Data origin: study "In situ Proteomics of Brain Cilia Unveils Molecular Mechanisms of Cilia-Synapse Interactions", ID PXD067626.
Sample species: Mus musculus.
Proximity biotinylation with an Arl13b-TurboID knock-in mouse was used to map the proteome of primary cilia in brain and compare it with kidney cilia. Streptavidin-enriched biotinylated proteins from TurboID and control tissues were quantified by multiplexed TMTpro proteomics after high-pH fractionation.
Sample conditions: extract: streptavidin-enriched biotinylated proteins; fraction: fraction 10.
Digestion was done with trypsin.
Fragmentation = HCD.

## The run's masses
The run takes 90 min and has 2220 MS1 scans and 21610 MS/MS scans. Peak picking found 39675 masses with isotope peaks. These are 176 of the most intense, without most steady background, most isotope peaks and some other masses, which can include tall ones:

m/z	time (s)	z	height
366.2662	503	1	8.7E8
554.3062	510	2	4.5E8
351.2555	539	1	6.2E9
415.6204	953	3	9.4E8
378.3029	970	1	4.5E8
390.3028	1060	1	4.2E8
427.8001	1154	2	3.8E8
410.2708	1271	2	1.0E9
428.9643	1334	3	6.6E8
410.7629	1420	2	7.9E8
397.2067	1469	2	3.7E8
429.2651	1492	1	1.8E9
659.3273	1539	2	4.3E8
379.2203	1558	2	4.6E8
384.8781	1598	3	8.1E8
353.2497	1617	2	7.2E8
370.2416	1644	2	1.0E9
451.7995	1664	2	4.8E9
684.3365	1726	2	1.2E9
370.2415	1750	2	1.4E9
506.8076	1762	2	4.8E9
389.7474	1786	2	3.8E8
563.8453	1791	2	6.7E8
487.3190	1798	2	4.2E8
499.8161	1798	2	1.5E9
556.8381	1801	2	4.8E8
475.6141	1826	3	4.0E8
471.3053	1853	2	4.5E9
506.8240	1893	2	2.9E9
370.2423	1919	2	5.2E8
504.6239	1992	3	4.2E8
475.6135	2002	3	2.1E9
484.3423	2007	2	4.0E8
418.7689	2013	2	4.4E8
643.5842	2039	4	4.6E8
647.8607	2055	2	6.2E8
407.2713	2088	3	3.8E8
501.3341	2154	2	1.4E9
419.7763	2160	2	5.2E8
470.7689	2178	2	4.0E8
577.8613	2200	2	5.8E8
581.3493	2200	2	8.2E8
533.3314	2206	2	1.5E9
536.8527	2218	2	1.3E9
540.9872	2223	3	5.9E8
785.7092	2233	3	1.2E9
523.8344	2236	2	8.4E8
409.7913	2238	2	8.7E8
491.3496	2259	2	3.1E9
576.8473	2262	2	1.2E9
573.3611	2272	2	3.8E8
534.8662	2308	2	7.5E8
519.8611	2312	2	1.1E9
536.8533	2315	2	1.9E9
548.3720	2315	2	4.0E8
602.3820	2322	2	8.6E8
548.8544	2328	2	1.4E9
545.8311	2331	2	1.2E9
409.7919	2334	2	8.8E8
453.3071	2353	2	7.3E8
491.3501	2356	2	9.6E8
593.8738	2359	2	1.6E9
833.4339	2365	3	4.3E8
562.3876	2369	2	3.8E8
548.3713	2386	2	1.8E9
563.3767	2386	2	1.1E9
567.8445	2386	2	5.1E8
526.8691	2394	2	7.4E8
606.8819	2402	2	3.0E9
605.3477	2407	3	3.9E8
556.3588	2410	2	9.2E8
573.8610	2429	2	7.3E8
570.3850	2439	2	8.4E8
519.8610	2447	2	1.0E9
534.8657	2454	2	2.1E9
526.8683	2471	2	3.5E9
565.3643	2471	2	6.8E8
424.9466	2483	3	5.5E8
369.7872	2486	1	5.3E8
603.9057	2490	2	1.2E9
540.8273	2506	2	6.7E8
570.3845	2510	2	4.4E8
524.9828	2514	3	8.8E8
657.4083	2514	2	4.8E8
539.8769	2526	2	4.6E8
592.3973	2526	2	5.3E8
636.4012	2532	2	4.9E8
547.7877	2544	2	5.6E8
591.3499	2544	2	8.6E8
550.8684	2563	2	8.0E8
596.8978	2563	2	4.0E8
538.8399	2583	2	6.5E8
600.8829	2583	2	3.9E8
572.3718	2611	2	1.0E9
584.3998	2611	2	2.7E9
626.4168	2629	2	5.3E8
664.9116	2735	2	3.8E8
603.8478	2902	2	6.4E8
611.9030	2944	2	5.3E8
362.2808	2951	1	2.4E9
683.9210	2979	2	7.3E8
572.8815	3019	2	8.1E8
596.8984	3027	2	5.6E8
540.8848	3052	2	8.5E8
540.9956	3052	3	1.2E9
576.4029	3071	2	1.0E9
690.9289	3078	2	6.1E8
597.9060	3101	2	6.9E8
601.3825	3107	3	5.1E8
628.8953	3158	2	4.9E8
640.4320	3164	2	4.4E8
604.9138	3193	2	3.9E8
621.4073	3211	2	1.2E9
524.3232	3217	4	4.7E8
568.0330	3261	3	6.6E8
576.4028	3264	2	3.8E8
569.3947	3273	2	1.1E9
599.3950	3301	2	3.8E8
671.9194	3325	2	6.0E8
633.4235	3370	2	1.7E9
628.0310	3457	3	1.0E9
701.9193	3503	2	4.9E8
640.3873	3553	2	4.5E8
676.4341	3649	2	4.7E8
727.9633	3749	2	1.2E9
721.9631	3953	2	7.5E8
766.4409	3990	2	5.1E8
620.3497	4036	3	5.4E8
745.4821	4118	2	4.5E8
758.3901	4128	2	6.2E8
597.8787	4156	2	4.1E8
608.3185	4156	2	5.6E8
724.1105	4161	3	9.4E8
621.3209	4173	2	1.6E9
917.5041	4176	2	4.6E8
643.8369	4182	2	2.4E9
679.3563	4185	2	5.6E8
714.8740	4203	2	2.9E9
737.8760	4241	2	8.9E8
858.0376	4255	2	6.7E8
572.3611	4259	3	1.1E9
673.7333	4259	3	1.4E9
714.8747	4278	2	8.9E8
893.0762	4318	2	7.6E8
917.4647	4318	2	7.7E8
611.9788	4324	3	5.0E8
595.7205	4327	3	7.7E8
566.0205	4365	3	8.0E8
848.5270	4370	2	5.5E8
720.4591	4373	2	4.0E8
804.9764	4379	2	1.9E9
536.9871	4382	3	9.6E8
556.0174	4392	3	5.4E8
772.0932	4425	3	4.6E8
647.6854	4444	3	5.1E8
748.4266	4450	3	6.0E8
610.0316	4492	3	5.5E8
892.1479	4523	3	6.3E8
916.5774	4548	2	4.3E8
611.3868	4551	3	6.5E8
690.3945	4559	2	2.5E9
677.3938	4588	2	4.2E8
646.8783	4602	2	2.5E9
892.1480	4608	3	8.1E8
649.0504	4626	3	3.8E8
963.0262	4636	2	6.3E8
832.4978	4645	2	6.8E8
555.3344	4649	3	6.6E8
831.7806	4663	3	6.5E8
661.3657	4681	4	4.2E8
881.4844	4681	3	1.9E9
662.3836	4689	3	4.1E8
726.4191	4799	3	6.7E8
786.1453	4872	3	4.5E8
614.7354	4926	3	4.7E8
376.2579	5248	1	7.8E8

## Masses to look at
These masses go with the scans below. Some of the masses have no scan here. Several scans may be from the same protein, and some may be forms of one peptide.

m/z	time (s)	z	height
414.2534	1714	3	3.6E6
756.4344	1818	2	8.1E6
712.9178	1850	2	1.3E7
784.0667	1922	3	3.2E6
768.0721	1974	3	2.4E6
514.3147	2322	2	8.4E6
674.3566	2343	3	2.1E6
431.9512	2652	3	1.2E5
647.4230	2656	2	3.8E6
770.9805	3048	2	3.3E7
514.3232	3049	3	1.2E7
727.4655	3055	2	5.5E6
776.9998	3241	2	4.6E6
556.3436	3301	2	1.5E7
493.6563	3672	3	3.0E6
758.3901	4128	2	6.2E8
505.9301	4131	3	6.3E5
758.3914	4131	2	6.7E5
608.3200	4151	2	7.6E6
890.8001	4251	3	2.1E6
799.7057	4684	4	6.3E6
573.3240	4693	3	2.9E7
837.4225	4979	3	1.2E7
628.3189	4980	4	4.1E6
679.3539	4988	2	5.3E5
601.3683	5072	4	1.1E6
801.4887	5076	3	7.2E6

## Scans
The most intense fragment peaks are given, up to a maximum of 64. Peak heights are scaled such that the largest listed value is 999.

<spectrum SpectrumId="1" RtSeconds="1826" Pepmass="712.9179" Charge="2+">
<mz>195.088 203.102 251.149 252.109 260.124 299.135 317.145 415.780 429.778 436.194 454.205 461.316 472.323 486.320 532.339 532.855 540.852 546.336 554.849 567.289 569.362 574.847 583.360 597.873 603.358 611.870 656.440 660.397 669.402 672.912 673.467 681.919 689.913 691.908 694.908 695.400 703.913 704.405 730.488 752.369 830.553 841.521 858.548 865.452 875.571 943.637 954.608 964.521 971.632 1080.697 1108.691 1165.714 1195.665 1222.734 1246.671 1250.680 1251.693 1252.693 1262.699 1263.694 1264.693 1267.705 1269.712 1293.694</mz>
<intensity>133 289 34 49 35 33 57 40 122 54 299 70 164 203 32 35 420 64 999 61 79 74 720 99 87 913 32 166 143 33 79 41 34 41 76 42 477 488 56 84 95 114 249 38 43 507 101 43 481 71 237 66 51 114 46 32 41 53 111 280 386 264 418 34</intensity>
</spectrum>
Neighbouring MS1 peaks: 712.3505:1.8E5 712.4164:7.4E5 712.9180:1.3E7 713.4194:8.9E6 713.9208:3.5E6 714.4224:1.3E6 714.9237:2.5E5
Peaks accounted for:
- 195.088: internal HG
- 203.102: y2
- 251.149: internal LH
- 252.109: internal HGG
- 260.124: y3
- 299.135: y4-H2O
- 317.145: y4
- 429.778: b5 2+
- 436.194: y5-H2O
- 454.205: y5
- 461.316: b1
- 486.320: b6 2+
- 546.336: b7-NH3 2+
- 554.849: b7 2+
- 567.289: y6
- 574.847: b8-NH3 2+
- 583.360: b8 2+
- 603.358: b9-NH3 2+
- 611.870: b9 2+
- 656.440: b3-NH3
- 660.397: b10 2+
- 673.467: b3
- 703.913: prec-H2O 2+
- 704.405: prec-NH3 2+
- 730.488: b4
- 752.369: y8
- 830.553: a5
- 841.521: b5-NH3
- 858.548: b5
- 865.452: y9
- 943.637: a6
- 954.608: b6-NH3
- 964.521: y10
- 971.632: b6
- 1080.697: a7
- 1108.691: b7
- 1165.714: b8
- 1222.734: b9
ID: [TMTpro]-RVLGQLHGGPS (prob. 99%)
Protein: Protease 1 (P15636, Achromobacter lyticus), a common contaminant

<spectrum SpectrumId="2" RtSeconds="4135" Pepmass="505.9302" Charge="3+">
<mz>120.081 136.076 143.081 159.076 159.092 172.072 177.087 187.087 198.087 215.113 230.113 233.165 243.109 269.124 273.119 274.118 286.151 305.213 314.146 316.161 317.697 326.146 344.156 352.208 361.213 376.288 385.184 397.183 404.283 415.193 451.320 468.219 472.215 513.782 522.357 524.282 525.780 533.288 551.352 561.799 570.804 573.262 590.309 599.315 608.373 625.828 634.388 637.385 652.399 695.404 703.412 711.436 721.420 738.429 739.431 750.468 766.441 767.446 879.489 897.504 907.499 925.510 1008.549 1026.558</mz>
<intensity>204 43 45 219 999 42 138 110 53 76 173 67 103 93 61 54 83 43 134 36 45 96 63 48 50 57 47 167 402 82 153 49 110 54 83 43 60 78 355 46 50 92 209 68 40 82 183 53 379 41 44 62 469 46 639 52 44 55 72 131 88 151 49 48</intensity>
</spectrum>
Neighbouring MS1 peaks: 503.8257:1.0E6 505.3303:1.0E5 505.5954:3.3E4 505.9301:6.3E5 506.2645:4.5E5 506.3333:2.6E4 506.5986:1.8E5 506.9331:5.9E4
Peaks accounted for:
- 120.081: immonium F
- 143.081: internal AA
- 159.076: y2-H2O
- 159.092: immonium W
- 172.072: internal GGG
- 177.087: y2
- 230.113: y3-H2O
- 243.109: internal GGGA
- 273.119: internal TGGG
- 274.118: internal SW
- 305.213: cleaved tag
- 376.288: a1
- 404.283: b1
- 415.193: y6-H2O
- 472.215: y7-H2O
- 551.352: b2
- 573.262: y8-H2O
- 634.388: b3-H2O
- 652.399: b3
- 711.436: a4
- 721.420: b4-H2O
- 739.431: b4
- 907.499: b5-H2O
- 925.510: b5
- 1008.549: b6-H2O
- 1026.558: b6
ID: [TMTpro]-VFTSWTGGGAAAS (prob. 99%)
Protein: Protease 1 (P15636, Achromobacter lyticus), a common contaminant

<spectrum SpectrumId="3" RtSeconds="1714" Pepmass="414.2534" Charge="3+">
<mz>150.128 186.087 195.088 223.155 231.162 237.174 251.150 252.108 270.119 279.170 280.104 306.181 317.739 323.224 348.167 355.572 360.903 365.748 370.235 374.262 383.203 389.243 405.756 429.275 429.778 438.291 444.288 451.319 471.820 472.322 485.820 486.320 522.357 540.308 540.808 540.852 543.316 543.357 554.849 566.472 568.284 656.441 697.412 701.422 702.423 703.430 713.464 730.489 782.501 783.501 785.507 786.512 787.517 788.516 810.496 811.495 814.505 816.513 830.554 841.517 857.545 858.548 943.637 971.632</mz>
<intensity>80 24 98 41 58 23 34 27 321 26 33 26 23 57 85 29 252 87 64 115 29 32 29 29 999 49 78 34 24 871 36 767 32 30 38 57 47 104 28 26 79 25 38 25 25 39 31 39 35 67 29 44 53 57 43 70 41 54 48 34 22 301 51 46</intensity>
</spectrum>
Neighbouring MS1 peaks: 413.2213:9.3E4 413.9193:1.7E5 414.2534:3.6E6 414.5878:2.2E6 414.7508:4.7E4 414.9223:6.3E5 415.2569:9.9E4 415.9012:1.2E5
Against scan 1, this peptide measures about 184.08 Da lighter. Shared peaks include scan 1's b4, b5, b5 2+, b6, b6 2+ and b7 2+. Moved by the same mass: scan 1's y5 to 270.119 (y3 here), y6 to 383.203 (y4 here), y8 to 568.284 (y6 here).
Peaks accounted for:
- 186.087: internal GQ
- 195.088: internal HG
- 223.155: internal LH-CO
- 231.162: b1 2+
- 251.150: internal LH
- 252.108: y3-H2O
- 270.119: y3
- 365.748: b4 2+
- 383.203: y4
- 429.778: b5 2+
- 486.320: b6 2+
- 543.357: b2-NH3
- 554.849: b7 2+
- 568.284: y6
- 656.441: b3-NH3
- 713.464: b4-NH3
- 730.489: b4
- 830.554: a5
- 841.517: b5-NH3
- 858.548: b5
- 943.637: a6
- 971.632: b6
ID: [TMTpro]-RVLGQLHGG (prob. 99%)
Protein: Protease 1 (P15636, Achromobacter lyticus), a common contaminant

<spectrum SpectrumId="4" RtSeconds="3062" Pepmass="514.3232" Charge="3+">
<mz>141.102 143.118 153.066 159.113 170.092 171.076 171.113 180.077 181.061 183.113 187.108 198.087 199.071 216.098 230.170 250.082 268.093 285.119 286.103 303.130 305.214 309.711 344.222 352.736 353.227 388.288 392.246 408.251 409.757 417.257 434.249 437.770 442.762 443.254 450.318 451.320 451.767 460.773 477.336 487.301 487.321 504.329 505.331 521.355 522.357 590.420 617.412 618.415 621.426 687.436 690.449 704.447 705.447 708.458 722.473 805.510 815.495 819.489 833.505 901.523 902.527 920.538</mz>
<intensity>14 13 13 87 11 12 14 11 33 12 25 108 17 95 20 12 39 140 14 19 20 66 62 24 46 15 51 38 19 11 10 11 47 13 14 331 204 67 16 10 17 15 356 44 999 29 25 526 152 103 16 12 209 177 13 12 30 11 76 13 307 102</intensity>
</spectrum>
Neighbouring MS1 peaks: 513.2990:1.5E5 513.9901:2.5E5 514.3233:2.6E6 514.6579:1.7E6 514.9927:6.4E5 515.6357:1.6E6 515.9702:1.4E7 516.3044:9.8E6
Peaks accounted for:
- 143.118: internal VA-CO
- 159.113: internal SV-CO
- 171.113: internal VA
- 187.108: internal SV
- 198.087: internal SQ-H2O
- 216.098: internal SQ
- 285.119: internal SQS-H2O
- 303.130: internal SQS
- 305.214: cleaved tag
- 392.246: b1
- 409.757: y5-H2O 2+
- 451.320: y1
- 477.336: a2
- 487.321: b2-H2O
- 505.331: b2
- 522.357: y2
- 590.420: a3
- 618.415: b3
- 621.426: y3
- 687.436: b4-H2O
- 690.449: y4-H2O
- 705.447: b4
- 708.458: y4
- 805.510: a5
- 815.495: b5-H2O
- 819.489: y5-NH3
- 833.505: b5
- 902.527: b6-H2O
- 920.538: b6
ID: [TMTpro]-SLLSQSVAK[TMTpro] (prob. 99%)
Protein: Cytochrome b-c1 complex subunit 2, mitochondrial (Uqcrc2, Q9DB77)

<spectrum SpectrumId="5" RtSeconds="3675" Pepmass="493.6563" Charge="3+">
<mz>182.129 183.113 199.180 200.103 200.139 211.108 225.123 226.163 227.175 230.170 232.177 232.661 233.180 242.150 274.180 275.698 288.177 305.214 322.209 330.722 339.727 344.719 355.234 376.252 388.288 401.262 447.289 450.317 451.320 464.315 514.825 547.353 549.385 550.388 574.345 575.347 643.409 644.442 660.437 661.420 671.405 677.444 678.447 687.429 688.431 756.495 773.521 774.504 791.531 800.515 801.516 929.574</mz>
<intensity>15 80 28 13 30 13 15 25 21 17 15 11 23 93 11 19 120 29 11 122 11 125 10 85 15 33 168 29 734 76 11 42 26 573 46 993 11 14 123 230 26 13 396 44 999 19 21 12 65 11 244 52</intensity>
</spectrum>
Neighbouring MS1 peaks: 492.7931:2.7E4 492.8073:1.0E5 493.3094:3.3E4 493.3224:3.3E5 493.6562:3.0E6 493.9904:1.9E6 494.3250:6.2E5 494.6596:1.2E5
Peaks accounted for:
- 199.180: internal LL-CO
- 200.103: internal AQ
- 226.163: y1 2+
- 227.175: internal LL
- 242.150: internal QL
- 275.698: y2 2+
- 305.214: cleaved tag
- 339.727: y3 2+
- 355.234: internal QLL
- 376.252: b1
- 447.289: b2
- 451.320: y1
- 547.353: a3
- 550.388: y2
- 575.347: b3
- 660.437: y3-H2O
- 661.420: y3-NH3
- 671.405: b4-NH3
- 678.447: y3
- 688.431: b4
- 773.521: y4-H2O
- 774.504: y4-NH3
- 791.531: y4
- 801.516: b5
- 929.574: b6
ID: [TMTpro]-AAQLLQVK[TMTpro] (prob. 99%)
Protein: Unconventional myosin-Va (Myo5a, Q99104)

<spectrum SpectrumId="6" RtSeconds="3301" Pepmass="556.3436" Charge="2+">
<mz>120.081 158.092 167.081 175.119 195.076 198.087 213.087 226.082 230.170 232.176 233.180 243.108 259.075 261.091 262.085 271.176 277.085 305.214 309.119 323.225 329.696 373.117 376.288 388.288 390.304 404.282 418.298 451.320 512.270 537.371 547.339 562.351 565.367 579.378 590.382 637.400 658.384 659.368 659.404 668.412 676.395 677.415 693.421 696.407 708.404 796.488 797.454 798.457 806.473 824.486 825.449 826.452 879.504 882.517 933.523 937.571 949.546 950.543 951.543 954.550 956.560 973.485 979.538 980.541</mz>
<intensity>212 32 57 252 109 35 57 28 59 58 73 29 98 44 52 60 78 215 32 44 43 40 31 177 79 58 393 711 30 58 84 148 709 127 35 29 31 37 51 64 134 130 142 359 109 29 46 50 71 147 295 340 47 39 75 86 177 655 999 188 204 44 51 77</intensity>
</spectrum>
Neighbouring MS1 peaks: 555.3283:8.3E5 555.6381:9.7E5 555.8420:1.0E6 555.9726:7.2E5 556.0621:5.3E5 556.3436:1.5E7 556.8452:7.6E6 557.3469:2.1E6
Peaks accounted for:
- 120.081: immonium F
- 158.092: y1-NH3
- 175.119: y1
- 271.176: y2-NH3
- 305.214: cleaved tag
- 376.288: a1
- 404.282: b1
- 547.339: prec-H2O 2+
- 590.382: b3
- 659.404: b4-H2O
- 677.415: b4
- 708.404: y6
- 796.488: a5
- 806.473: b5-H2O
- 824.486: b5
- 937.571: b6
ID: [TMTpro]-VSVSFIR (prob. 90%)
Protein: Unconventional myosin-Va (Myo5a, Q99104)

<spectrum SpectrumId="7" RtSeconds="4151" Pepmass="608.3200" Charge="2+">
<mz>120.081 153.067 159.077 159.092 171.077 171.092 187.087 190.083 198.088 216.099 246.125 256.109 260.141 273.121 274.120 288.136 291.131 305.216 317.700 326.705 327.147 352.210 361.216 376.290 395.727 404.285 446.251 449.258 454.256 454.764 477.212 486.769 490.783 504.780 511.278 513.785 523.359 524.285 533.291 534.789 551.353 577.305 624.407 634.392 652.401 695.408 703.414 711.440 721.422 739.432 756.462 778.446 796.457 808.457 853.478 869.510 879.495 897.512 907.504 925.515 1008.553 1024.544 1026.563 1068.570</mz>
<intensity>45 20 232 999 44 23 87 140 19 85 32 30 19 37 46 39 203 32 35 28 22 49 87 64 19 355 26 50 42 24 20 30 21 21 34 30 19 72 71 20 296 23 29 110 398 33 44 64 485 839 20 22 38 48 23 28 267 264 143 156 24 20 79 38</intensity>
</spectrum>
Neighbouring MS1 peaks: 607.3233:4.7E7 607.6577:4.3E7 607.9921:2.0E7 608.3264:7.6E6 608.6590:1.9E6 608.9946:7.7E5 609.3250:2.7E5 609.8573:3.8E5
Against scan 2, the neutral mass is about 300.14 Da lighter. Recurring here: that scan's b1, b2, b3, b4, b5 and b6.
Peaks accounted for:
- 120.081: immonium F
- 159.077: internal TG
- 159.092: immonium W
- 190.083: y3
- 198.088: internal TGG-H2O
- 216.099: internal TGG
- 246.125: internal SW-CO
- 256.109: internal SW-H2O
- 260.141: internal WT-CO
- 273.121: y4-H2O
- 274.120: internal SW
- 288.136: internal WT
- 291.131: y4
- 305.216: cleaved tag
- 376.290: a1
- 404.285: b1
- 477.212: y5
- 523.359: a2
- 551.353: b2
- 624.407: a3
- 634.392: b3-H2O
- 652.401: b3
- 711.440: a4
- 721.422: b4-H2O
- 739.432: b4
- 907.504: b5-H2O
- 925.515: b5
- 1008.553: b6-H2O
- 1026.563: b6
ID: [TMTpro]-VFTSWTGGG (prob. 99%)
Protein: Protease 1 (P15636, Achromobacter lyticus), a common contaminant

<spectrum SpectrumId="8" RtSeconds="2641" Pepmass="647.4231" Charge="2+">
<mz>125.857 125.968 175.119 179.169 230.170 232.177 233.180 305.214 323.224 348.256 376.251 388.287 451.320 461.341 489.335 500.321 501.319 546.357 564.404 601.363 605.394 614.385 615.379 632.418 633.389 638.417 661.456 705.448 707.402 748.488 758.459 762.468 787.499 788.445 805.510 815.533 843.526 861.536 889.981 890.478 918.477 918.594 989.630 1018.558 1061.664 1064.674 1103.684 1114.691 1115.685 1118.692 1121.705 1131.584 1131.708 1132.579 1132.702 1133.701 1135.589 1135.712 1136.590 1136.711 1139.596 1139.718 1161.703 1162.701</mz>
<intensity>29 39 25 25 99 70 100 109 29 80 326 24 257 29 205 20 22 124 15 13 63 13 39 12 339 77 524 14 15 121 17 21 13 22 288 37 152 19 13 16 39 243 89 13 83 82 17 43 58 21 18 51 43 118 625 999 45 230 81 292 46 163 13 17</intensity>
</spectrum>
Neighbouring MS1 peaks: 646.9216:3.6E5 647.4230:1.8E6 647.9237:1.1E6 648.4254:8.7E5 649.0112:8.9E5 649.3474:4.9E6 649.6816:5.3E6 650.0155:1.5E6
Peaks accounted for:
- 305.214: cleaved tag
- 348.256: a1
- 376.251: b1
- 451.320: y1
- 461.341: a2
- 489.335: b2
- 546.357: b3
- 564.404: y2
- 605.394: a4
- 615.379: b4-H2O
- 633.389: b4
- 638.417: prec-H2O 2+
- 661.456: y3
- 748.488: y4
- 787.499: y5-H2O
- 805.510: y5
- 815.533: a6
- 843.526: b6
- 918.594: y6
ID: [TMTpro]-ALGSPLK[TMTpro] (prob. 99%)
Protein: MAP7 domain-containing protein 2 (Map7d2, A2AG50)

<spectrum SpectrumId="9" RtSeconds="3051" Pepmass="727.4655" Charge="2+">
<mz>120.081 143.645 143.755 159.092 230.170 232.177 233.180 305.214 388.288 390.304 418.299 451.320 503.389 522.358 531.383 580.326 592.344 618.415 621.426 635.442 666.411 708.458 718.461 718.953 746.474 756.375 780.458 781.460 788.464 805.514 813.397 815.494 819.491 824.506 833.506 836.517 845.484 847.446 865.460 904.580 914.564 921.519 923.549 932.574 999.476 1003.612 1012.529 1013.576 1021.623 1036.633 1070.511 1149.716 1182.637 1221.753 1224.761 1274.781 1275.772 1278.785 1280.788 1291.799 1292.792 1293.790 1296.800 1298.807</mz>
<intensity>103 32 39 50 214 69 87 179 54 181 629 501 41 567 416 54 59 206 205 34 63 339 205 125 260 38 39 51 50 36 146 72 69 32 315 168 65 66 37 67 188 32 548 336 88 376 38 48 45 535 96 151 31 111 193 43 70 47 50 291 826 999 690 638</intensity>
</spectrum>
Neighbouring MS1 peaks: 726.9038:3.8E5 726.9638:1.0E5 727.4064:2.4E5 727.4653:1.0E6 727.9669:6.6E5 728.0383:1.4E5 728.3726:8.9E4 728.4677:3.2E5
Against scan 4, the neutral mass is about 87.03 Da lighter. The peaks in common include that scan's y1, y2, y3 and y4. Shifted by that mass: that scan's b2 to 418.299 (b1 here), b3 to 531.383 (b2 here), b4 to 618.415 (b3 here), b5 to 746.474 (b4 here), b6 to 833.506 (b5 here).
Peaks accounted for:
- 305.214: cleaved tag
- 390.304: a1
- 418.299: b1
- 451.320: y1
- 503.389: a2
- 522.358: y2
- 531.383: b2
- 618.415: b3
- 621.426: y3
- 708.458: y4
- 718.461: prec-H2O 2+
- 718.953: prec-NH3 2+
- 746.474: b4
- 805.514: a5
- 815.494: b5-H2O
- 819.491: y5-NH3
- 833.506: b5
- 836.517: y5
- 904.580: a6
- 914.564: b6-H2O
- 923.549: y6
- 932.574: b6
- 1003.612: b7
- 1036.633: y7
ID: [TMTpro]-LLSQSVAK[TMTpro] (prob. 99%)
Protein: Cytochrome b-c1 complex subunit 2, mitochondrial (Uqcrc2, Q9DB77)

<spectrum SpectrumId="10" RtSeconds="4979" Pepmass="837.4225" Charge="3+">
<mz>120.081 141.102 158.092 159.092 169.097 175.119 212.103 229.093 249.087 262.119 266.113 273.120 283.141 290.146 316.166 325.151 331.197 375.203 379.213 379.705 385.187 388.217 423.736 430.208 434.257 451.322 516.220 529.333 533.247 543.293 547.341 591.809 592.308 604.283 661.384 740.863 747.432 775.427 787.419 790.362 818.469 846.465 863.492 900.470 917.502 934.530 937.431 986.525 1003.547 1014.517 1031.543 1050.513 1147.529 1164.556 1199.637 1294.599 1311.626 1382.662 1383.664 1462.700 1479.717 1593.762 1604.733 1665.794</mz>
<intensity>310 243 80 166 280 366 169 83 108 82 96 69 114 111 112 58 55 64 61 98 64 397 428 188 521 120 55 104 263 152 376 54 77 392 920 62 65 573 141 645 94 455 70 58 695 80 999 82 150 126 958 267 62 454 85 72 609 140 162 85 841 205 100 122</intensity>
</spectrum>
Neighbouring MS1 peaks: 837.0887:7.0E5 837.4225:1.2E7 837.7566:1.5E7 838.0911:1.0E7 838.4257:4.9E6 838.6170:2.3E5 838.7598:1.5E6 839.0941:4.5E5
Peaks accounted for:
- 120.081: immonium F
- 141.102: internal PA-CO
- 158.092: y1-NH3
- 159.092: immonium W
- 169.097: internal PA
- 175.119: y1
- 212.103: internal NP
- 229.093: internal NN
- 262.119: internal FN
- 273.120: y2-NH3
- 283.141: internal ANP
- 290.146: y2
- 316.166: internal PAF
- 375.203: internal FNL
- 430.208: internal NPAF
- 434.257: b1
- 516.220: y4-NH3
- 529.333: b2-H2O
- 533.247: y4
- 543.293: internal PAFNL
- 547.341: b2
- 604.283: y5
- 661.384: b3
- 747.432: a4
- 775.427: b4
- 790.362: y6
- 818.469: a5
- 846.465: b5
- 900.470: b6-NH3
- 917.502: b6
- 937.431: y7
- 1003.547: a7
- 1014.517: b7-NH3
- 1031.543: b7
- 1050.513: y8
- 1147.529: y9-NH3
- 1164.556: y9
- 1199.637: b9
- 1294.599: y10-NH3
- 1311.626: y10
- 1382.662: y11
- 1383.664: y11 iso1
- 1462.700: y12-NH3
- 1479.717: y12
- 1593.762: y13
ID: [TMTpro]-ELNNAANPAFNLFWAGWDR (prob. 99%)
Protein: Protease 1 (P15636, Achromobacter lyticus), a common contaminant

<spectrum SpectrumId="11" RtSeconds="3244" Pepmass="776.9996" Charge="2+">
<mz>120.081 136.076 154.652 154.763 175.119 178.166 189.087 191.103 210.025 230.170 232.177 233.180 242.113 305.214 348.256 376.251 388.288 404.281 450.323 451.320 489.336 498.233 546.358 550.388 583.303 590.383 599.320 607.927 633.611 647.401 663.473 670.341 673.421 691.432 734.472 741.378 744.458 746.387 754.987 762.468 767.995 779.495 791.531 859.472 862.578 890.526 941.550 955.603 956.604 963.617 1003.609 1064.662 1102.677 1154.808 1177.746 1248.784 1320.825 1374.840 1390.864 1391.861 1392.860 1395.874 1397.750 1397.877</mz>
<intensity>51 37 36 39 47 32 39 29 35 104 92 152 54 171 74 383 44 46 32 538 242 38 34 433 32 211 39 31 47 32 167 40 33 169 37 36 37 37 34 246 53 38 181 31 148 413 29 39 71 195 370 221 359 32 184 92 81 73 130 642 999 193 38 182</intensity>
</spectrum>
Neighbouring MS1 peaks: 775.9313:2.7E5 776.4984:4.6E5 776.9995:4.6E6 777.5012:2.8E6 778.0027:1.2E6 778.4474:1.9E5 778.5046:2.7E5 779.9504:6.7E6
Peaks accounted for:
- 305.214: cleaved tag
- 348.256: a1
- 376.251: b1
- 451.320: y1
- 489.336: b2
- 550.388: y2
- 590.383: b3
- 663.473: y3
- 673.421: b4-H2O
- 691.432: b4
- 734.472: a5
- 744.458: b5-H2O
- 762.468: b5
- 767.995: prec-H2O 2+
- 791.531: y4
- 890.526: b6
- 963.617: y6
- 1003.609: b7
- 1064.662: y7
- 1102.677: b8
- 1177.746: y8
ID: [TMTpro]-ALTTAQIVK[TMTpro] (prob. 99%)
Protein: Unconventional myosin-Va (Myo5a, Q99104)

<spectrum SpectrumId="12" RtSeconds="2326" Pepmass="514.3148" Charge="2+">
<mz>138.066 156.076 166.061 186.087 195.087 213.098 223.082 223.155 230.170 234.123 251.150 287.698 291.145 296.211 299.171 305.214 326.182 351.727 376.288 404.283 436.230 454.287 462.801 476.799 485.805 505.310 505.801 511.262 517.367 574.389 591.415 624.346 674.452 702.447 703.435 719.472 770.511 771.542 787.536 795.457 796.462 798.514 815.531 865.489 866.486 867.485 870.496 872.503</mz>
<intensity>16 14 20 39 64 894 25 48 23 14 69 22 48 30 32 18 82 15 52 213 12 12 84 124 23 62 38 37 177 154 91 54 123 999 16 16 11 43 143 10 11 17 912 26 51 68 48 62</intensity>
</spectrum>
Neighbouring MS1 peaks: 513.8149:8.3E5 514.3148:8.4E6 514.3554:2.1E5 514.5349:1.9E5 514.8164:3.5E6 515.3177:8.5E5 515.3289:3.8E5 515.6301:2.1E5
Peaks accounted for:
- 186.087: internal GQ
- 195.087: y2-H2O
- 213.098: y2
- 223.155: internal LH-CO
- 251.150: internal LH
- 299.171: internal LGQ
- 305.214: cleaved tag
- 326.182: y3
- 376.288: a1
- 404.283: b1
- 436.230: y4-H2O
- 476.799: b6 2+
- 505.310: prec-H2O 2+
- 505.801: prec-NH3 2+
- 511.262: y5
- 517.367: b2
- 574.389: b3
- 624.346: y6
- 674.452: a4
- 702.447: b4
- 787.536: a5
- 815.531: b5
ID: [TMTpro]-VLGQLHG (prob. 99%)
Protein: Protease 1 (P15636, Achromobacter lyticus), a common contaminant

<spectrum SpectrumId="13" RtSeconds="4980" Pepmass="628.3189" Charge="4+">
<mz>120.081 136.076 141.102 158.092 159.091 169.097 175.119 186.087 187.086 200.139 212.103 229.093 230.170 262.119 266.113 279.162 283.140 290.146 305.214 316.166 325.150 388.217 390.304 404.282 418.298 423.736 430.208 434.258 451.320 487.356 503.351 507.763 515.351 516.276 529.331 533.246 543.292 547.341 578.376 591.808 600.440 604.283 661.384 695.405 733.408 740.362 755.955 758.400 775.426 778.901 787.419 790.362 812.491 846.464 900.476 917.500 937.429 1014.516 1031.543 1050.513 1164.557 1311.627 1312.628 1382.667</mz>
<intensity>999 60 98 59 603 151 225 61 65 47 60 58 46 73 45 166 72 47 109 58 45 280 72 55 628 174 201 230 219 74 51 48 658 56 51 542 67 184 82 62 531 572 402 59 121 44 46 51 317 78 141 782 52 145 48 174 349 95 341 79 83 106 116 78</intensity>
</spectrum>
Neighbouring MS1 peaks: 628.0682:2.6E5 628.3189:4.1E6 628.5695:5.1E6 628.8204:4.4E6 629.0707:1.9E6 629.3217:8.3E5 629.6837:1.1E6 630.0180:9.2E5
Same neutral mass as scan 10, in a different charge state and at about the same time. Recurring here: scan 10's y4, y5, y6, y7, y8, y9, y10 and y11.
Peaks accounted for:
- 120.081: immonium F
- 141.102: internal PA-CO
- 158.092: y1-NH3
- 159.091: immonium W
- 169.097: internal PA
- 175.119: y1
- 186.087: internal NA
- 212.103: internal NP
- 229.093: internal NN
- 262.119: internal FN
- 283.140: internal ANP
- 290.146: y2
- 305.214: cleaved tag
- 316.166: internal PAF
- 430.208: internal NPAF
- 434.258: b1
- 529.331: b2-H2O
- 533.246: y4
- 543.292: internal PAFNL
- 547.341: b2
- 604.283: y5
- 661.384: b3
- 740.362: y12 2+
- 758.400: b4-NH3
- 775.426: b4
- 790.362: y6
- 846.464: b5
- 900.476: b6-NH3
- 917.500: b6
- 937.429: y7
- 1014.516: b7-NH3
- 1031.543: b7
- 1050.513: y8
- 1164.557: y9
- 1311.627: y10
- 1312.628: y10 iso1
- 1382.667: y11
ID: [TMTpro]-ELNNAANPAFNLFWAGWDR (prob. 99%)
Protein: Protease 1 (P15636, Achromobacter lyticus), a common contaminant

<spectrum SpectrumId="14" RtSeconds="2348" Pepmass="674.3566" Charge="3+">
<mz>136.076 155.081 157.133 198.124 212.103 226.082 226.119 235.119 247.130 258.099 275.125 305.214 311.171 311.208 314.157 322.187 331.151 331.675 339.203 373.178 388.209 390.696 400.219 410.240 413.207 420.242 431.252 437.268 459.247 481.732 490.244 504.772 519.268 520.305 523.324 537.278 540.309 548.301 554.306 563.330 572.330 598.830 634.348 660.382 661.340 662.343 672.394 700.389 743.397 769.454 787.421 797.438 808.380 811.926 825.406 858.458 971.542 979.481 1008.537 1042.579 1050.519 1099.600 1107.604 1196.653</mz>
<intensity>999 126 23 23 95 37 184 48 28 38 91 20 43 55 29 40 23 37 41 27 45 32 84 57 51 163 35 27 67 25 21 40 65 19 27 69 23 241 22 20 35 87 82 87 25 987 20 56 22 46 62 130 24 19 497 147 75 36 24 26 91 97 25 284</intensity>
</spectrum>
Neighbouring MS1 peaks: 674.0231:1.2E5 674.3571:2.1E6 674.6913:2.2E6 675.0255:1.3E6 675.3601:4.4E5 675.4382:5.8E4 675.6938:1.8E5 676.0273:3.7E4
Peaks accounted for:
- 136.076: immonium Y
- 155.081: internal PG
- 212.103: internal PN
- 226.119: internal PGA
- 235.119: internal HP
- 247.130: internal HH-CO
- 275.125: internal HH
- 305.214: cleaved tag
- 311.171: internal PNV
- 322.187: internal AIH
- 339.203: internal PGAI
- 388.209: internal IHH
- 400.219: y4
- 410.240: internal PGAIA
- 420.242: b1
- 459.247: internal AIHH
- 520.305: a2
- 523.324: internal PGAIAI
- 537.278: y5
- 548.301: b2
- 598.830: y12 2+
- 634.348: a3
- 662.343: b3
- 787.421: y7
- 808.380: b4-NH3
- 825.406: b4
- 858.458: y8
- 971.542: y9
- 979.481: b6
- 1042.579: y10
- 1050.519: b7
- 1099.600: y11
- 1196.653: y12
ID: [TMTpro]-DQNYPGAIAIHHPNVA (prob. 99%)
Protein: Protease 1 (P15636, Achromobacter lyticus), a common contaminant

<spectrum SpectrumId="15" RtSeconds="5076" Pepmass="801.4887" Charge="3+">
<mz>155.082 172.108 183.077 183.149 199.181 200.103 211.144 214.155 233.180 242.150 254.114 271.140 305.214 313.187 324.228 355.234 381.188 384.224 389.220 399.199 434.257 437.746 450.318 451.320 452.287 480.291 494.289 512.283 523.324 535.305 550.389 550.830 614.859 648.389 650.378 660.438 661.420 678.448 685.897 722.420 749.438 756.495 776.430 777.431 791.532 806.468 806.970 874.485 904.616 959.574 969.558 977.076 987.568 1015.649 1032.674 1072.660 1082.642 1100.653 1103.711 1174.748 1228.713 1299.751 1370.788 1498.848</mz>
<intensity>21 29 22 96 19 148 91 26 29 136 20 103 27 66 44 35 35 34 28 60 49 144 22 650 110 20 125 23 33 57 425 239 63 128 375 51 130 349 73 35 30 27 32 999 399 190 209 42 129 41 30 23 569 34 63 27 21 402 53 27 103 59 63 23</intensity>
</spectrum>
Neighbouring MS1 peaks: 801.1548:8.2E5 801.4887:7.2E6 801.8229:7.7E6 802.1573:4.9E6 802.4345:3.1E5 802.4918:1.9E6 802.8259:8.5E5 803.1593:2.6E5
Relative to scan 5, this peptide measures about 923.50 Da heavier. Shared peaks include scan 5's y1, y2, y3 and y4. Moved by the same mass: that scan's b1 to 1299.751 (b9 here), b2 to 1370.788 (b10 here), b3 to 1498.848 (b11 here).
Peaks accounted for:
- 172.108: internal QA-CO
- 183.149: internal PL-CO
- 200.103: internal QA
- 211.144: internal PL
- 214.155: internal IQ-CO
- 242.150: internal IQ
- 271.140: internal QAA
- 305.214: cleaved tag
- 313.187: internal IQA
- 324.228: internal PLI
- 355.234: internal LIQ
- 384.224: internal IQAA
- 399.199: internal QAAQ
- 434.257: b1
- 451.320: y1
- 452.287: internal PLIQ
- 523.324: internal PLIQA
- 535.305: b2
- 550.389: y2
- 648.389: b3
- 660.438: y3-H2O
- 661.420: y3-NH3
- 678.448: y3
- 749.438: a4
- 777.431: b4
- 791.532: y4
- 874.485: b5
- 904.616: y5
- 959.574: a6
- 969.558: b6-H2O
- 987.568: b6
- 1015.649: y6-NH3
- 1032.674: y6
- 1072.660: a7
- 1082.642: b7-H2O
- 1100.653: b7
- 1103.711: y7
- 1174.748: y8
- 1228.713: b8
- 1299.751: b9
- 1370.788: b10
- 1498.848: b11
ID: [TMTpro]-ETLEPLIQAAQLLQVK[TMTpro] (prob. 99%)
Protein: Unconventional myosin-Va (Myo5a, Q99104)

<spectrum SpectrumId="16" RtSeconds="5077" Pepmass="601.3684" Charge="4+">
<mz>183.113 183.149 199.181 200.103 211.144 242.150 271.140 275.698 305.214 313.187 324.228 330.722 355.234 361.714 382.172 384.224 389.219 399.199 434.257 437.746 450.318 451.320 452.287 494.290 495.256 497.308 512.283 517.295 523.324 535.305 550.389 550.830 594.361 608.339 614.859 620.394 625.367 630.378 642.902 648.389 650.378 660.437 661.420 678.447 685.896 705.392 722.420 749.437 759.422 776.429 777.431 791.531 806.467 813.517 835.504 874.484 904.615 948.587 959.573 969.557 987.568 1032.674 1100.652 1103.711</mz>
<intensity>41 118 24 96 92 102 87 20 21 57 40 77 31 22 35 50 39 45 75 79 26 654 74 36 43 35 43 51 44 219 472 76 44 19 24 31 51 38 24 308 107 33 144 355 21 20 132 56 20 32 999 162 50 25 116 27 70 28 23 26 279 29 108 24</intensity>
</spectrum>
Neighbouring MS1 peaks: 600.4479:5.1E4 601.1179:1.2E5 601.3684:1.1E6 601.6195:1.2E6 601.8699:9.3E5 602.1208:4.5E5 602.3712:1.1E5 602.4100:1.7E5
The same neutral mass as scan 15, in a different charge state and at about the same time. Recurring here: that scan's b7, y1, y2, y3, y4, y5, y6 and y7.
Peaks accounted for:
- 183.149: internal PL-CO
- 200.103: internal QA
- 211.144: internal PL
- 242.150: internal IQ
- 271.140: internal QAA
- 275.698: y2 2+
- 305.214: cleaved tag
- 313.187: internal IQA
- 324.228: internal PLI
- 355.234: internal LIQ
- 384.224: internal IQAA
- 399.199: internal QAAQ
- 434.257: b1
- 451.320: y1
- 452.287: internal PLIQ
- 517.295: b2-H2O
- 523.324: internal PLIQA
- 535.305: b2
- 550.389: y2
- 594.361: internal PLIQAA
- 620.394: a3
- 630.378: b3-H2O
- 648.389: b3
- 660.437: y3-H2O
- 661.420: y3-NH3
- 678.447: y3
- 749.437: a4
- 759.422: b4-H2O
- 777.431: b4
- 791.531: y4
- 813.517: y12 2+
- 874.484: b5
- 904.615: y5
- 959.573: a6
- 969.557: b6-H2O
- 987.568: b6
- 1032.674: y6
- 1100.652: b7
- 1103.711: y7
ID: [TMTpro]-ETLEPLIQAAQLLQVK[TMTpro] (prob. 99%)
Protein: Unconventional myosin-Va (Myo5a, Q99104)

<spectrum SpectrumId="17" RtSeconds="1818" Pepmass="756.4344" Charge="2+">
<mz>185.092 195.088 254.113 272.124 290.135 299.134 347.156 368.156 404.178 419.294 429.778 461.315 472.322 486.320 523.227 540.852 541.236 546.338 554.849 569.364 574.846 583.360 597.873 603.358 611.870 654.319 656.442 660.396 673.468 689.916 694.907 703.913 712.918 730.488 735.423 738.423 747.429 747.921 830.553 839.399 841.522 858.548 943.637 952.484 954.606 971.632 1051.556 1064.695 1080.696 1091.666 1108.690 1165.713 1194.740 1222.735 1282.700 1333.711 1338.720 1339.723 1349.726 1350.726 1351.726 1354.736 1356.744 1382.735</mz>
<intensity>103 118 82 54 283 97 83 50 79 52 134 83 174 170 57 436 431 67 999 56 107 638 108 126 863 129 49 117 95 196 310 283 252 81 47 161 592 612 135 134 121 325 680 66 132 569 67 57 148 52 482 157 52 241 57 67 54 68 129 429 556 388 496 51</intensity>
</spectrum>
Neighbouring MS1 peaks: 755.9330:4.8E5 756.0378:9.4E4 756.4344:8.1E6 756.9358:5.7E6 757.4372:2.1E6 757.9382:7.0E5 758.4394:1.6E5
Relative to scan 1, the neutral mass is about 87.03 Da heavier. The peaks in common include that scan's b6 2+, b7, b7 2+, b8, b8 2+, b9, b9 2+ and b10 2+. Moved by the same mass: scan 1's y2 to 290.135 (y3 here), y3 to 347.156 (y4 here), y4 to 404.178 (y5 here), y5 to 541.236 (y6 here), y6 to 654.319 (y7 here).
Peaks accounted for:
- 185.092: internal PS
- 195.088: internal HG
- 272.124: y3-H2O
- 290.135: y3
- 299.134: internal GGPS
- 347.156: y4
- 404.178: y5
- 461.315: b1
- 486.320: b6 2+
- 523.227: y6-H2O
- 541.236: y6
- 546.338: b7-NH3 2+
- 554.849: b7 2+
- 574.846: b8-NH3 2+
- 583.360: b8 2+
- 603.358: b9-NH3 2+
- 611.870: b9 2+
- 654.319: y7
- 656.442: b3-NH3
- 660.396: b10 2+
- 673.468: b3
- 694.907: b11-H2O 2+
- 703.913: b11 2+
- 730.488: b4
- 747.429: prec-H2O 2+
- 747.921: prec-NH3 2+
- 830.553: a5
- 839.399: y9
- 841.522: b5-NH3
- 858.548: b5
- 943.637: a6
- 952.484: y10
- 954.606: b6-NH3
- 971.632: b6
- 1051.556: y11
- 1080.696: a7
- 1091.666: b7-NH3
- 1108.690: b7
- 1165.713: b8
- 1194.740: a9
- 1222.735: b9
ID: [TMTpro]-RVLGQLHGGPSS (prob. 99%)
Protein: Protease 1 (P15636, Achromobacter lyticus), a common contaminant

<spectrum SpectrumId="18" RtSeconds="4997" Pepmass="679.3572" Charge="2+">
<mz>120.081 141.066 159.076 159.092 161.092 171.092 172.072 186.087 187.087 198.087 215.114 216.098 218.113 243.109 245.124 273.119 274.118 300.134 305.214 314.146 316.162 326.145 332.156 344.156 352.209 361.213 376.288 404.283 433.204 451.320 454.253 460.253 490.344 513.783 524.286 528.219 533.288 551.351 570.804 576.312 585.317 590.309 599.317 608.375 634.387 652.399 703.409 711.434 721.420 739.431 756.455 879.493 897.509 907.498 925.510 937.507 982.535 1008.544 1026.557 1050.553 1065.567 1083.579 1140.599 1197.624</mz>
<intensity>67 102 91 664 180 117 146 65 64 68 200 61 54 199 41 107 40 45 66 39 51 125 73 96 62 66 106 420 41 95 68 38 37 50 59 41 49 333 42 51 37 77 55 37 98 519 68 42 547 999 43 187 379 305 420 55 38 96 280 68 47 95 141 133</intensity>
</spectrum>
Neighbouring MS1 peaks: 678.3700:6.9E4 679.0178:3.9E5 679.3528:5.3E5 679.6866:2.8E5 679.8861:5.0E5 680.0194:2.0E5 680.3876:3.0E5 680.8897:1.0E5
Against scan 7, this peptide measures about 142.07 Da heavier. Recurring here: scan 7's b1, b2, b3, b4, b5 and b6. Shifted by that mass: scan 7's y3 to 332.156 (y5 here), y4 to 433.204 (y6 here).
Peaks accounted for:
- 120.081: immonium F
- 141.066: internal TG-H2O
- 159.076: internal TG
- 159.092: immonium W
- 161.092: y2
- 172.072: internal GGG
- 186.087: internal GGA
- 198.087: internal TGG-H2O
- 216.098: internal TGG
- 218.113: y3
- 243.109: internal GGGA
- 273.119: internal TGGG
- 274.118: internal SW
- 305.214: cleaved tag
- 332.156: y5
- 376.288: a1
- 404.283: b1
- 433.204: y6
- 551.351: b2
- 634.387: b3-H2O
- 652.399: b3
- 711.434: a4
- 721.420: b4-H2O
- 739.431: b4
- 897.509: a5
- 907.498: b5-H2O
- 925.510: b5
- 1008.544: b6-H2O
- 1026.557: b6
- 1065.567: b7-H2O
- 1083.579: b7
- 1140.599: b8
- 1197.624: b9
ID: [TMTpro]-VFTSWTGGGAA (prob. 99%)
Protein: Protease 1 (P15636, Achromobacter lyticus), a common contaminant

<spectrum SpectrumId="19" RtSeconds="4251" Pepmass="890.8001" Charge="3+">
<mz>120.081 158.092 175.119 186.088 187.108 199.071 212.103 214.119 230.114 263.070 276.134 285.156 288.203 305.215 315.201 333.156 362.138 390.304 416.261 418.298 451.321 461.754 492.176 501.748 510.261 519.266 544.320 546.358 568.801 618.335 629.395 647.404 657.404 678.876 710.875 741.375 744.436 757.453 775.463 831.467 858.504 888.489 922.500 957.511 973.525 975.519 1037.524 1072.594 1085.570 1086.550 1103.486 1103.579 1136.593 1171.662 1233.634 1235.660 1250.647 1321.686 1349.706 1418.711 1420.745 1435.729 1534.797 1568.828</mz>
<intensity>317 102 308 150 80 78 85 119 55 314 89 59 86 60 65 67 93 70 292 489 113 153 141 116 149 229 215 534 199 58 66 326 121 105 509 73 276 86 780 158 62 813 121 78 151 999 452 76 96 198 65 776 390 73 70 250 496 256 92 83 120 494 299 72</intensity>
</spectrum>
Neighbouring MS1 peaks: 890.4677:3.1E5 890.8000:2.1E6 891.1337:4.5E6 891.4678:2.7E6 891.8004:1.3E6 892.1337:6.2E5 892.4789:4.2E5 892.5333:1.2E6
Peaks accounted for:
- 120.081: immonium F
- 158.092: y1-NH3
- 175.119: y1
- 186.088: internal NA
- 212.103: internal QT-H2O
- 214.119: internal VN
- 230.114: internal QT
- 263.070: internal M[Oxidation]D
- 276.134: internal FQ
- 285.156: internal VNA
- 288.203: y2
- 305.215: cleaved tag
- 333.156: internal NAF
- 362.138: internal M[Oxidation]DV
- 390.304: a1
- 416.261: y4
- 418.298: b1
- 492.176: internal TQM[Oxidation]D
- 544.320: y5
- 546.358: b2
- 629.395: b3-H2O
- 647.404: b3
- 657.404: y6
- 744.436: y7
- 757.453: b4-H2O
- 775.463: b4
- 831.467: y8
- 858.504: b5-CH4SO
- 888.489: y9
- 922.500: b5
- 957.511: y10-H2O
- 973.525: b6-CH4SO
- 975.519: y10
- 1037.524: b6
- 1072.594: b7-CH4SO
- 1085.570: y11-H2O
- 1086.550: y11-NH3
- 1103.579: y11
- 1136.593: b7
- 1171.662: b8-CH4SO
- 1235.660: b8
- 1250.647: y12
- 1321.686: y13
- 1349.706: b9
- 1418.711: y14-NH3
- 1420.745: b10
- 1435.729: y14
- 1534.797: y15
ID: [TMTpro]-IQTQM[Oxidation]DVVNAFQSGSSIQGALR (prob. 99%)
Protein: ATPase, Ca++ transporting, plasma membrane 1 (Atp2b1, A0A1W2P772)

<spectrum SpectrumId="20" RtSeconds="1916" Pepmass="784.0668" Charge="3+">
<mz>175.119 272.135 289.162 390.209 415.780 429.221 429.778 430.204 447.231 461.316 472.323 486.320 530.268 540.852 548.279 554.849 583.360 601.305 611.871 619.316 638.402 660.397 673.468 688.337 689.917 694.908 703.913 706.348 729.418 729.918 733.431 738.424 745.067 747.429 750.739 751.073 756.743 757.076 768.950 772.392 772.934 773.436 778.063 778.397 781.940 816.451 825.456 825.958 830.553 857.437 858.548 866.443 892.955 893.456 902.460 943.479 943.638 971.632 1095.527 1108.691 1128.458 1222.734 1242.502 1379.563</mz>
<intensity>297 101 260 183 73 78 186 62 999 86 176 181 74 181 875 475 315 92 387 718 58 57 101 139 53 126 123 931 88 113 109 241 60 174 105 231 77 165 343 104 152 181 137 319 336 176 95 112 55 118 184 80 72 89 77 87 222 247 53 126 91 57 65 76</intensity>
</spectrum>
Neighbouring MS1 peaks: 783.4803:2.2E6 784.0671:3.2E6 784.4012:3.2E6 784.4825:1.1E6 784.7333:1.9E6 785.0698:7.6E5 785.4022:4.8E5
Against scan 17, this peptide measures about 838.32 Da heavier. Shared peaks include scan 17's b6 2+, b7, b7 2+, b8 2+, b9, b9 2+, b10 2+ and b11 2+. Moved by the same mass: scan 17's y3 to 1128.458 (y11 here), y5 to 1242.502 (y13 here), y6 to 1379.563 (y14 here).
Peaks accounted for:
- 175.119: y1
- 272.135: y2-NH3
- 289.162: y2
- 390.209: y3
- 429.221: y4-H2O
- 429.778: b5 2+
- 430.204: y4-NH3
- 447.231: y4
- 461.316: b1
- 486.320: b6 2+
- 530.268: y5-H2O
- 548.279: y5
- 554.849: b7 2+
- 583.360: b8 2+
- 601.305: y6-H2O
- 611.871: b9 2+
- 619.316: y6
- 660.397: b10 2+
- 673.468: b3
- 688.337: y7-H2O
- 694.908: b11-H2O 2+
- 703.913: b11 2+
- 706.348: y7
- 738.424: b12-H2O 2+
- 747.429: b12 2+
- 778.063: prec-H2O 3+
- 778.397: prec-NH3 3+
- 830.553: a5
- 857.437: b14-H2O 2+
- 858.548: b5
- 866.443: b14 2+
- 892.955: b15-H2O 2+
- 893.456: b15-H2O 2+ iso1
- 943.479: b16-H2O 2+
- 943.638: a6
- 971.632: b6
- 1108.691: b7
- 1128.458: y11
- 1222.734: b9
- 1242.502: y13
- 1379.563: y14
ID: [TMTpro]-RVLGQLHGGPSSC[Trioxidation]SATGTNR (prob. 90%)
Protein: Protease 1 (P15636, Achromobacter lyticus), a common contaminant

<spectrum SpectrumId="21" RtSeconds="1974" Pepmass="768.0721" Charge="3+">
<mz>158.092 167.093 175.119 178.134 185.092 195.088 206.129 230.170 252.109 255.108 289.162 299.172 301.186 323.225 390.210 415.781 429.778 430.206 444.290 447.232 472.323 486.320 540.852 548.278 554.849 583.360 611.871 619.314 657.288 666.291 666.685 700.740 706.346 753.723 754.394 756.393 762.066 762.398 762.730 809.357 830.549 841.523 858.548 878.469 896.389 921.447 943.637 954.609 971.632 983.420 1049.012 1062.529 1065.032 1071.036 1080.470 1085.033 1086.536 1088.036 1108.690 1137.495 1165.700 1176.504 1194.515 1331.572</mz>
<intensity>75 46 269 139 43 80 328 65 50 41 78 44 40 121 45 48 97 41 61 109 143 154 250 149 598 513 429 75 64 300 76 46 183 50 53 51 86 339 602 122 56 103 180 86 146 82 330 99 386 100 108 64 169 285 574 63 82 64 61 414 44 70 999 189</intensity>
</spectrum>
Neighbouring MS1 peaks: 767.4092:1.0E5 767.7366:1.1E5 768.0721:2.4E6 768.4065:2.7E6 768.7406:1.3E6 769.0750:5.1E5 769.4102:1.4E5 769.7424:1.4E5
Relative to scan 20, this peptide measures about 47.98 Da lighter. The peaks in common include scan 20's b9 2+, y1, y2, y3, y4, y5, y6 and y7. Moved by the same mass: that scan's y11 to 1080.470, y13 to 1194.515, y14 to 1331.572.
Peaks accounted for:
- 158.092: y1-NH3
- 167.093: internal HG-CO
- 175.119: y1
- 185.092: internal PS
- 195.088: internal HG
- 252.109: internal HGG
- 289.162: y2
- 299.172: internal LGQ
- 390.210: y3
- 429.778: b5 2+
- 430.206: y4-NH3
- 447.232: y4
- 486.320: b6 2+
- 548.278: y5
- 554.849: b7 2+
- 583.360: b8 2+
- 611.871: b9 2+
- 619.314: y6
- 657.288: y14-H2O 2+
- 666.291: y14 2+
- 706.346: y7
- 762.066: prec-H2O 3+
- 762.398: prec-NH3 3+
- 762.730: prec-NH3 3+ iso1
- 809.357: y8
- 830.549: a5
- 841.523: b5-NH3
- 858.548: b5
- 896.389: y9
- 921.447: y19 2+
- 943.637: a6
- 954.609: b6-NH3
- 971.632: b6
- 983.420: y10
- 1080.470: y11
- 1108.690: b7
- 1137.495: y12
- 1176.504: y13-H2O
- 1194.515: y13
- 1331.572: y14
ID: [TMTpro]-RVLGQLHGGPSSCSATGTNR (prob. 99%)
Protein: Protease 1 (P15636, Achromobacter lyticus), a common contaminant

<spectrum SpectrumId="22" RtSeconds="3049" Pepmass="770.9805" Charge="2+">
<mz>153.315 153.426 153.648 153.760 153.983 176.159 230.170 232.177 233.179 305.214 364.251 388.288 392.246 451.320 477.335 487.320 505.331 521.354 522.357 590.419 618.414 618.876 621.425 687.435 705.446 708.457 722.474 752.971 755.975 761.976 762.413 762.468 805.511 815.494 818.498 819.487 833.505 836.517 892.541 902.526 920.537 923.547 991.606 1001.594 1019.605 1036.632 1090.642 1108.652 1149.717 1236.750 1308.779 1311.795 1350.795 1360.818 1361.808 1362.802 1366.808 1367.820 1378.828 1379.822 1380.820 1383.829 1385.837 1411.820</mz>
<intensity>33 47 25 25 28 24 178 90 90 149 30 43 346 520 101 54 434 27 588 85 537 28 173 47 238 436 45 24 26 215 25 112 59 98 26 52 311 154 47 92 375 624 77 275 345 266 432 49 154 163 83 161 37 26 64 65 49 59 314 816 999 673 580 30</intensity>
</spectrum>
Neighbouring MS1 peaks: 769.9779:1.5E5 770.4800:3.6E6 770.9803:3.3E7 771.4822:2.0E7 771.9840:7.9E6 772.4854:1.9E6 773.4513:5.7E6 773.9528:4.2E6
The same neutral mass as scan 4, in a different charge state and at about the same time. The peaks in common include that scan's b3, b4, b5, b6, y1, y2, y3 and y4.
Peaks accounted for:
- 305.214: cleaved tag
- 364.251: a1
- 392.246: b1
- 451.320: y1
- 477.335: a2
- 487.320: b2-H2O
- 505.331: b2
- 522.357: y2
- 590.419: a3
- 618.414: b3
- 621.425: y3
- 687.435: b4-H2O
- 705.446: b4
- 708.457: y4
- 761.976: prec-H2O 2+
- 762.468: prec-NH3 2+
- 805.511: a5
- 815.494: b5-H2O
- 818.498: y5-H2O
- 819.487: y5-NH3
- 833.505: b5
- 836.517: y5
- 892.541: a6
- 902.526: b6-H2O
- 920.537: b6
- 923.547: y6
- 991.606: a7
- 1001.594: b7-H2O
- 1019.605: b7
- 1036.632: y7
- 1090.642: b8
- 1149.717: y8
ID: [TMTpro]-SLLSQSVAK[TMTpro] (prob. 99%)
Protein: Cytochrome b-c1 complex subunit 2, mitochondrial (Uqcrc2, Q9DB77)

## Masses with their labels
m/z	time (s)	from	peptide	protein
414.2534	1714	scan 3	[TMTpro]-RVLGQLHGG	Protease 1 (P15636) of Achromobacter lyticus, a contaminant
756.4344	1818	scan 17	[TMTpro]-RVLGQLHGGPSS	Protease 1 (P15636) of Achromobacter lyticus, a contaminant
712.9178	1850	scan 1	[TMTpro]-RVLGQLHGGPS	Protease 1 (P15636) of Achromobacter lyticus, a contaminant
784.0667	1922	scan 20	[TMTpro]-RVLGQLHGGPSSC[Trioxidation]SATGTNR	Protease 1 (P15636) of Achromobacter lyticus, a contaminant
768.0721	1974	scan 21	[TMTpro]-RVLGQLHGGPSSCSATGTNR	Protease 1 (P15636) of Achromobacter lyticus, a contaminant
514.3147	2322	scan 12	[TMTpro]-VLGQLHG	Protease 1 (P15636) of Achromobacter lyticus, a contaminant
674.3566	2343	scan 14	[TMTpro]-DQNYPGAIAIHHPNVA	Protease 1 (P15636) of Achromobacter lyticus, a contaminant
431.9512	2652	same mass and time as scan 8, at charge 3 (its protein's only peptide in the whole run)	[TMTpro]-ALGSPLK[TMTpro]	Map7d2 (rests on one peptide)
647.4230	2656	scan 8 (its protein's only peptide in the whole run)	[TMTpro]-ALGSPLK[TMTpro]	Map7d2 (rests on one peptide)
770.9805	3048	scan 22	[TMTpro]-SLLSQSVAK[TMTpro]	Uqcrc2
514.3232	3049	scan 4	[TMTpro]-SLLSQSVAK[TMTpro]	Uqcrc2
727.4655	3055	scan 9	[TMTpro]-LLSQSVAK[TMTpro]	Uqcrc2
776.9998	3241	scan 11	[TMTpro]-ALTTAQIVK[TMTpro]	Myo5a
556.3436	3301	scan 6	[TMTpro]-VSVSFIR	Myo5a
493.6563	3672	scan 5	[TMTpro]-AAQLLQVK[TMTpro]	Myo5a
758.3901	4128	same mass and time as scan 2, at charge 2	[TMTpro]-VFTSWTGGGAAAS	Protease 1 (P15636) of Achromobacter lyticus, a contaminant
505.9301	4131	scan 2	[TMTpro]-VFTSWTGGGAAAS	Protease 1 (P15636) of Achromobacter lyticus, a contaminant
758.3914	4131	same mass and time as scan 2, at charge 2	[TMTpro]-VFTSWTGGGAAAS	Protease 1 (P15636) of Achromobacter lyticus, a contaminant
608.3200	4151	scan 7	[TMTpro]-VFTSWTGGG	Protease 1 (P15636) of Achromobacter lyticus, a contaminant
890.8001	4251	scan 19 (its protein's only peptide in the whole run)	[TMTpro]-IQTQM[Oxidation]DVVNAFQSGSSIQGALR	Atp2b1 (rests on one peptide)
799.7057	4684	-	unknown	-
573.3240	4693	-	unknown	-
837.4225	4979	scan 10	[TMTpro]-ELNNAANPAFNLFWAGWDR	Protease 1 (P15636) of Achromobacter lyticus, a contaminant
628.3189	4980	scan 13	[TMTpro]-ELNNAANPAFNLFWAGWDR	Protease 1 (P15636) of Achromobacter lyticus, a contaminant
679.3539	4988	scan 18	[TMTpro]-VFTSWTGGGAA	Protease 1 (P15636) of Achromobacter lyticus, a contaminant
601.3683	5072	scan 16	[TMTpro]-ETLEPLIQAAQLLQVK[TMTpro]	Myo5a
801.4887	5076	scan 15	[TMTpro]-ETLEPLIQAAQLLQVK[TMTpro]	Myo5a

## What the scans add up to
- Scans 1, 2, 3, 7, 10, 12, 13, 14, 17, 18, 20 and 21: 10 peptides of Protease 1 (P15636, Achromobacter lyticus), a common contaminant. These scans cover residues 323-341, 343-358, 409-428 and 435-447 of its 653 residues.
- Scans 4, 9 and 22: 2 peptides of Cytochrome b-c1 complex subunit 2, mitochondrial (Uqcrc2, Q9DB77). These scans cover residues 307-315 of its 453 residues.
- Scans 5, 6, 11, 15 and 16: 4 peptides of Unconventional myosin-Va (Myo5a, Q99104). These scans cover residues 1740-1755, 1771-1779 and 1794-1800 of its 1853 residues.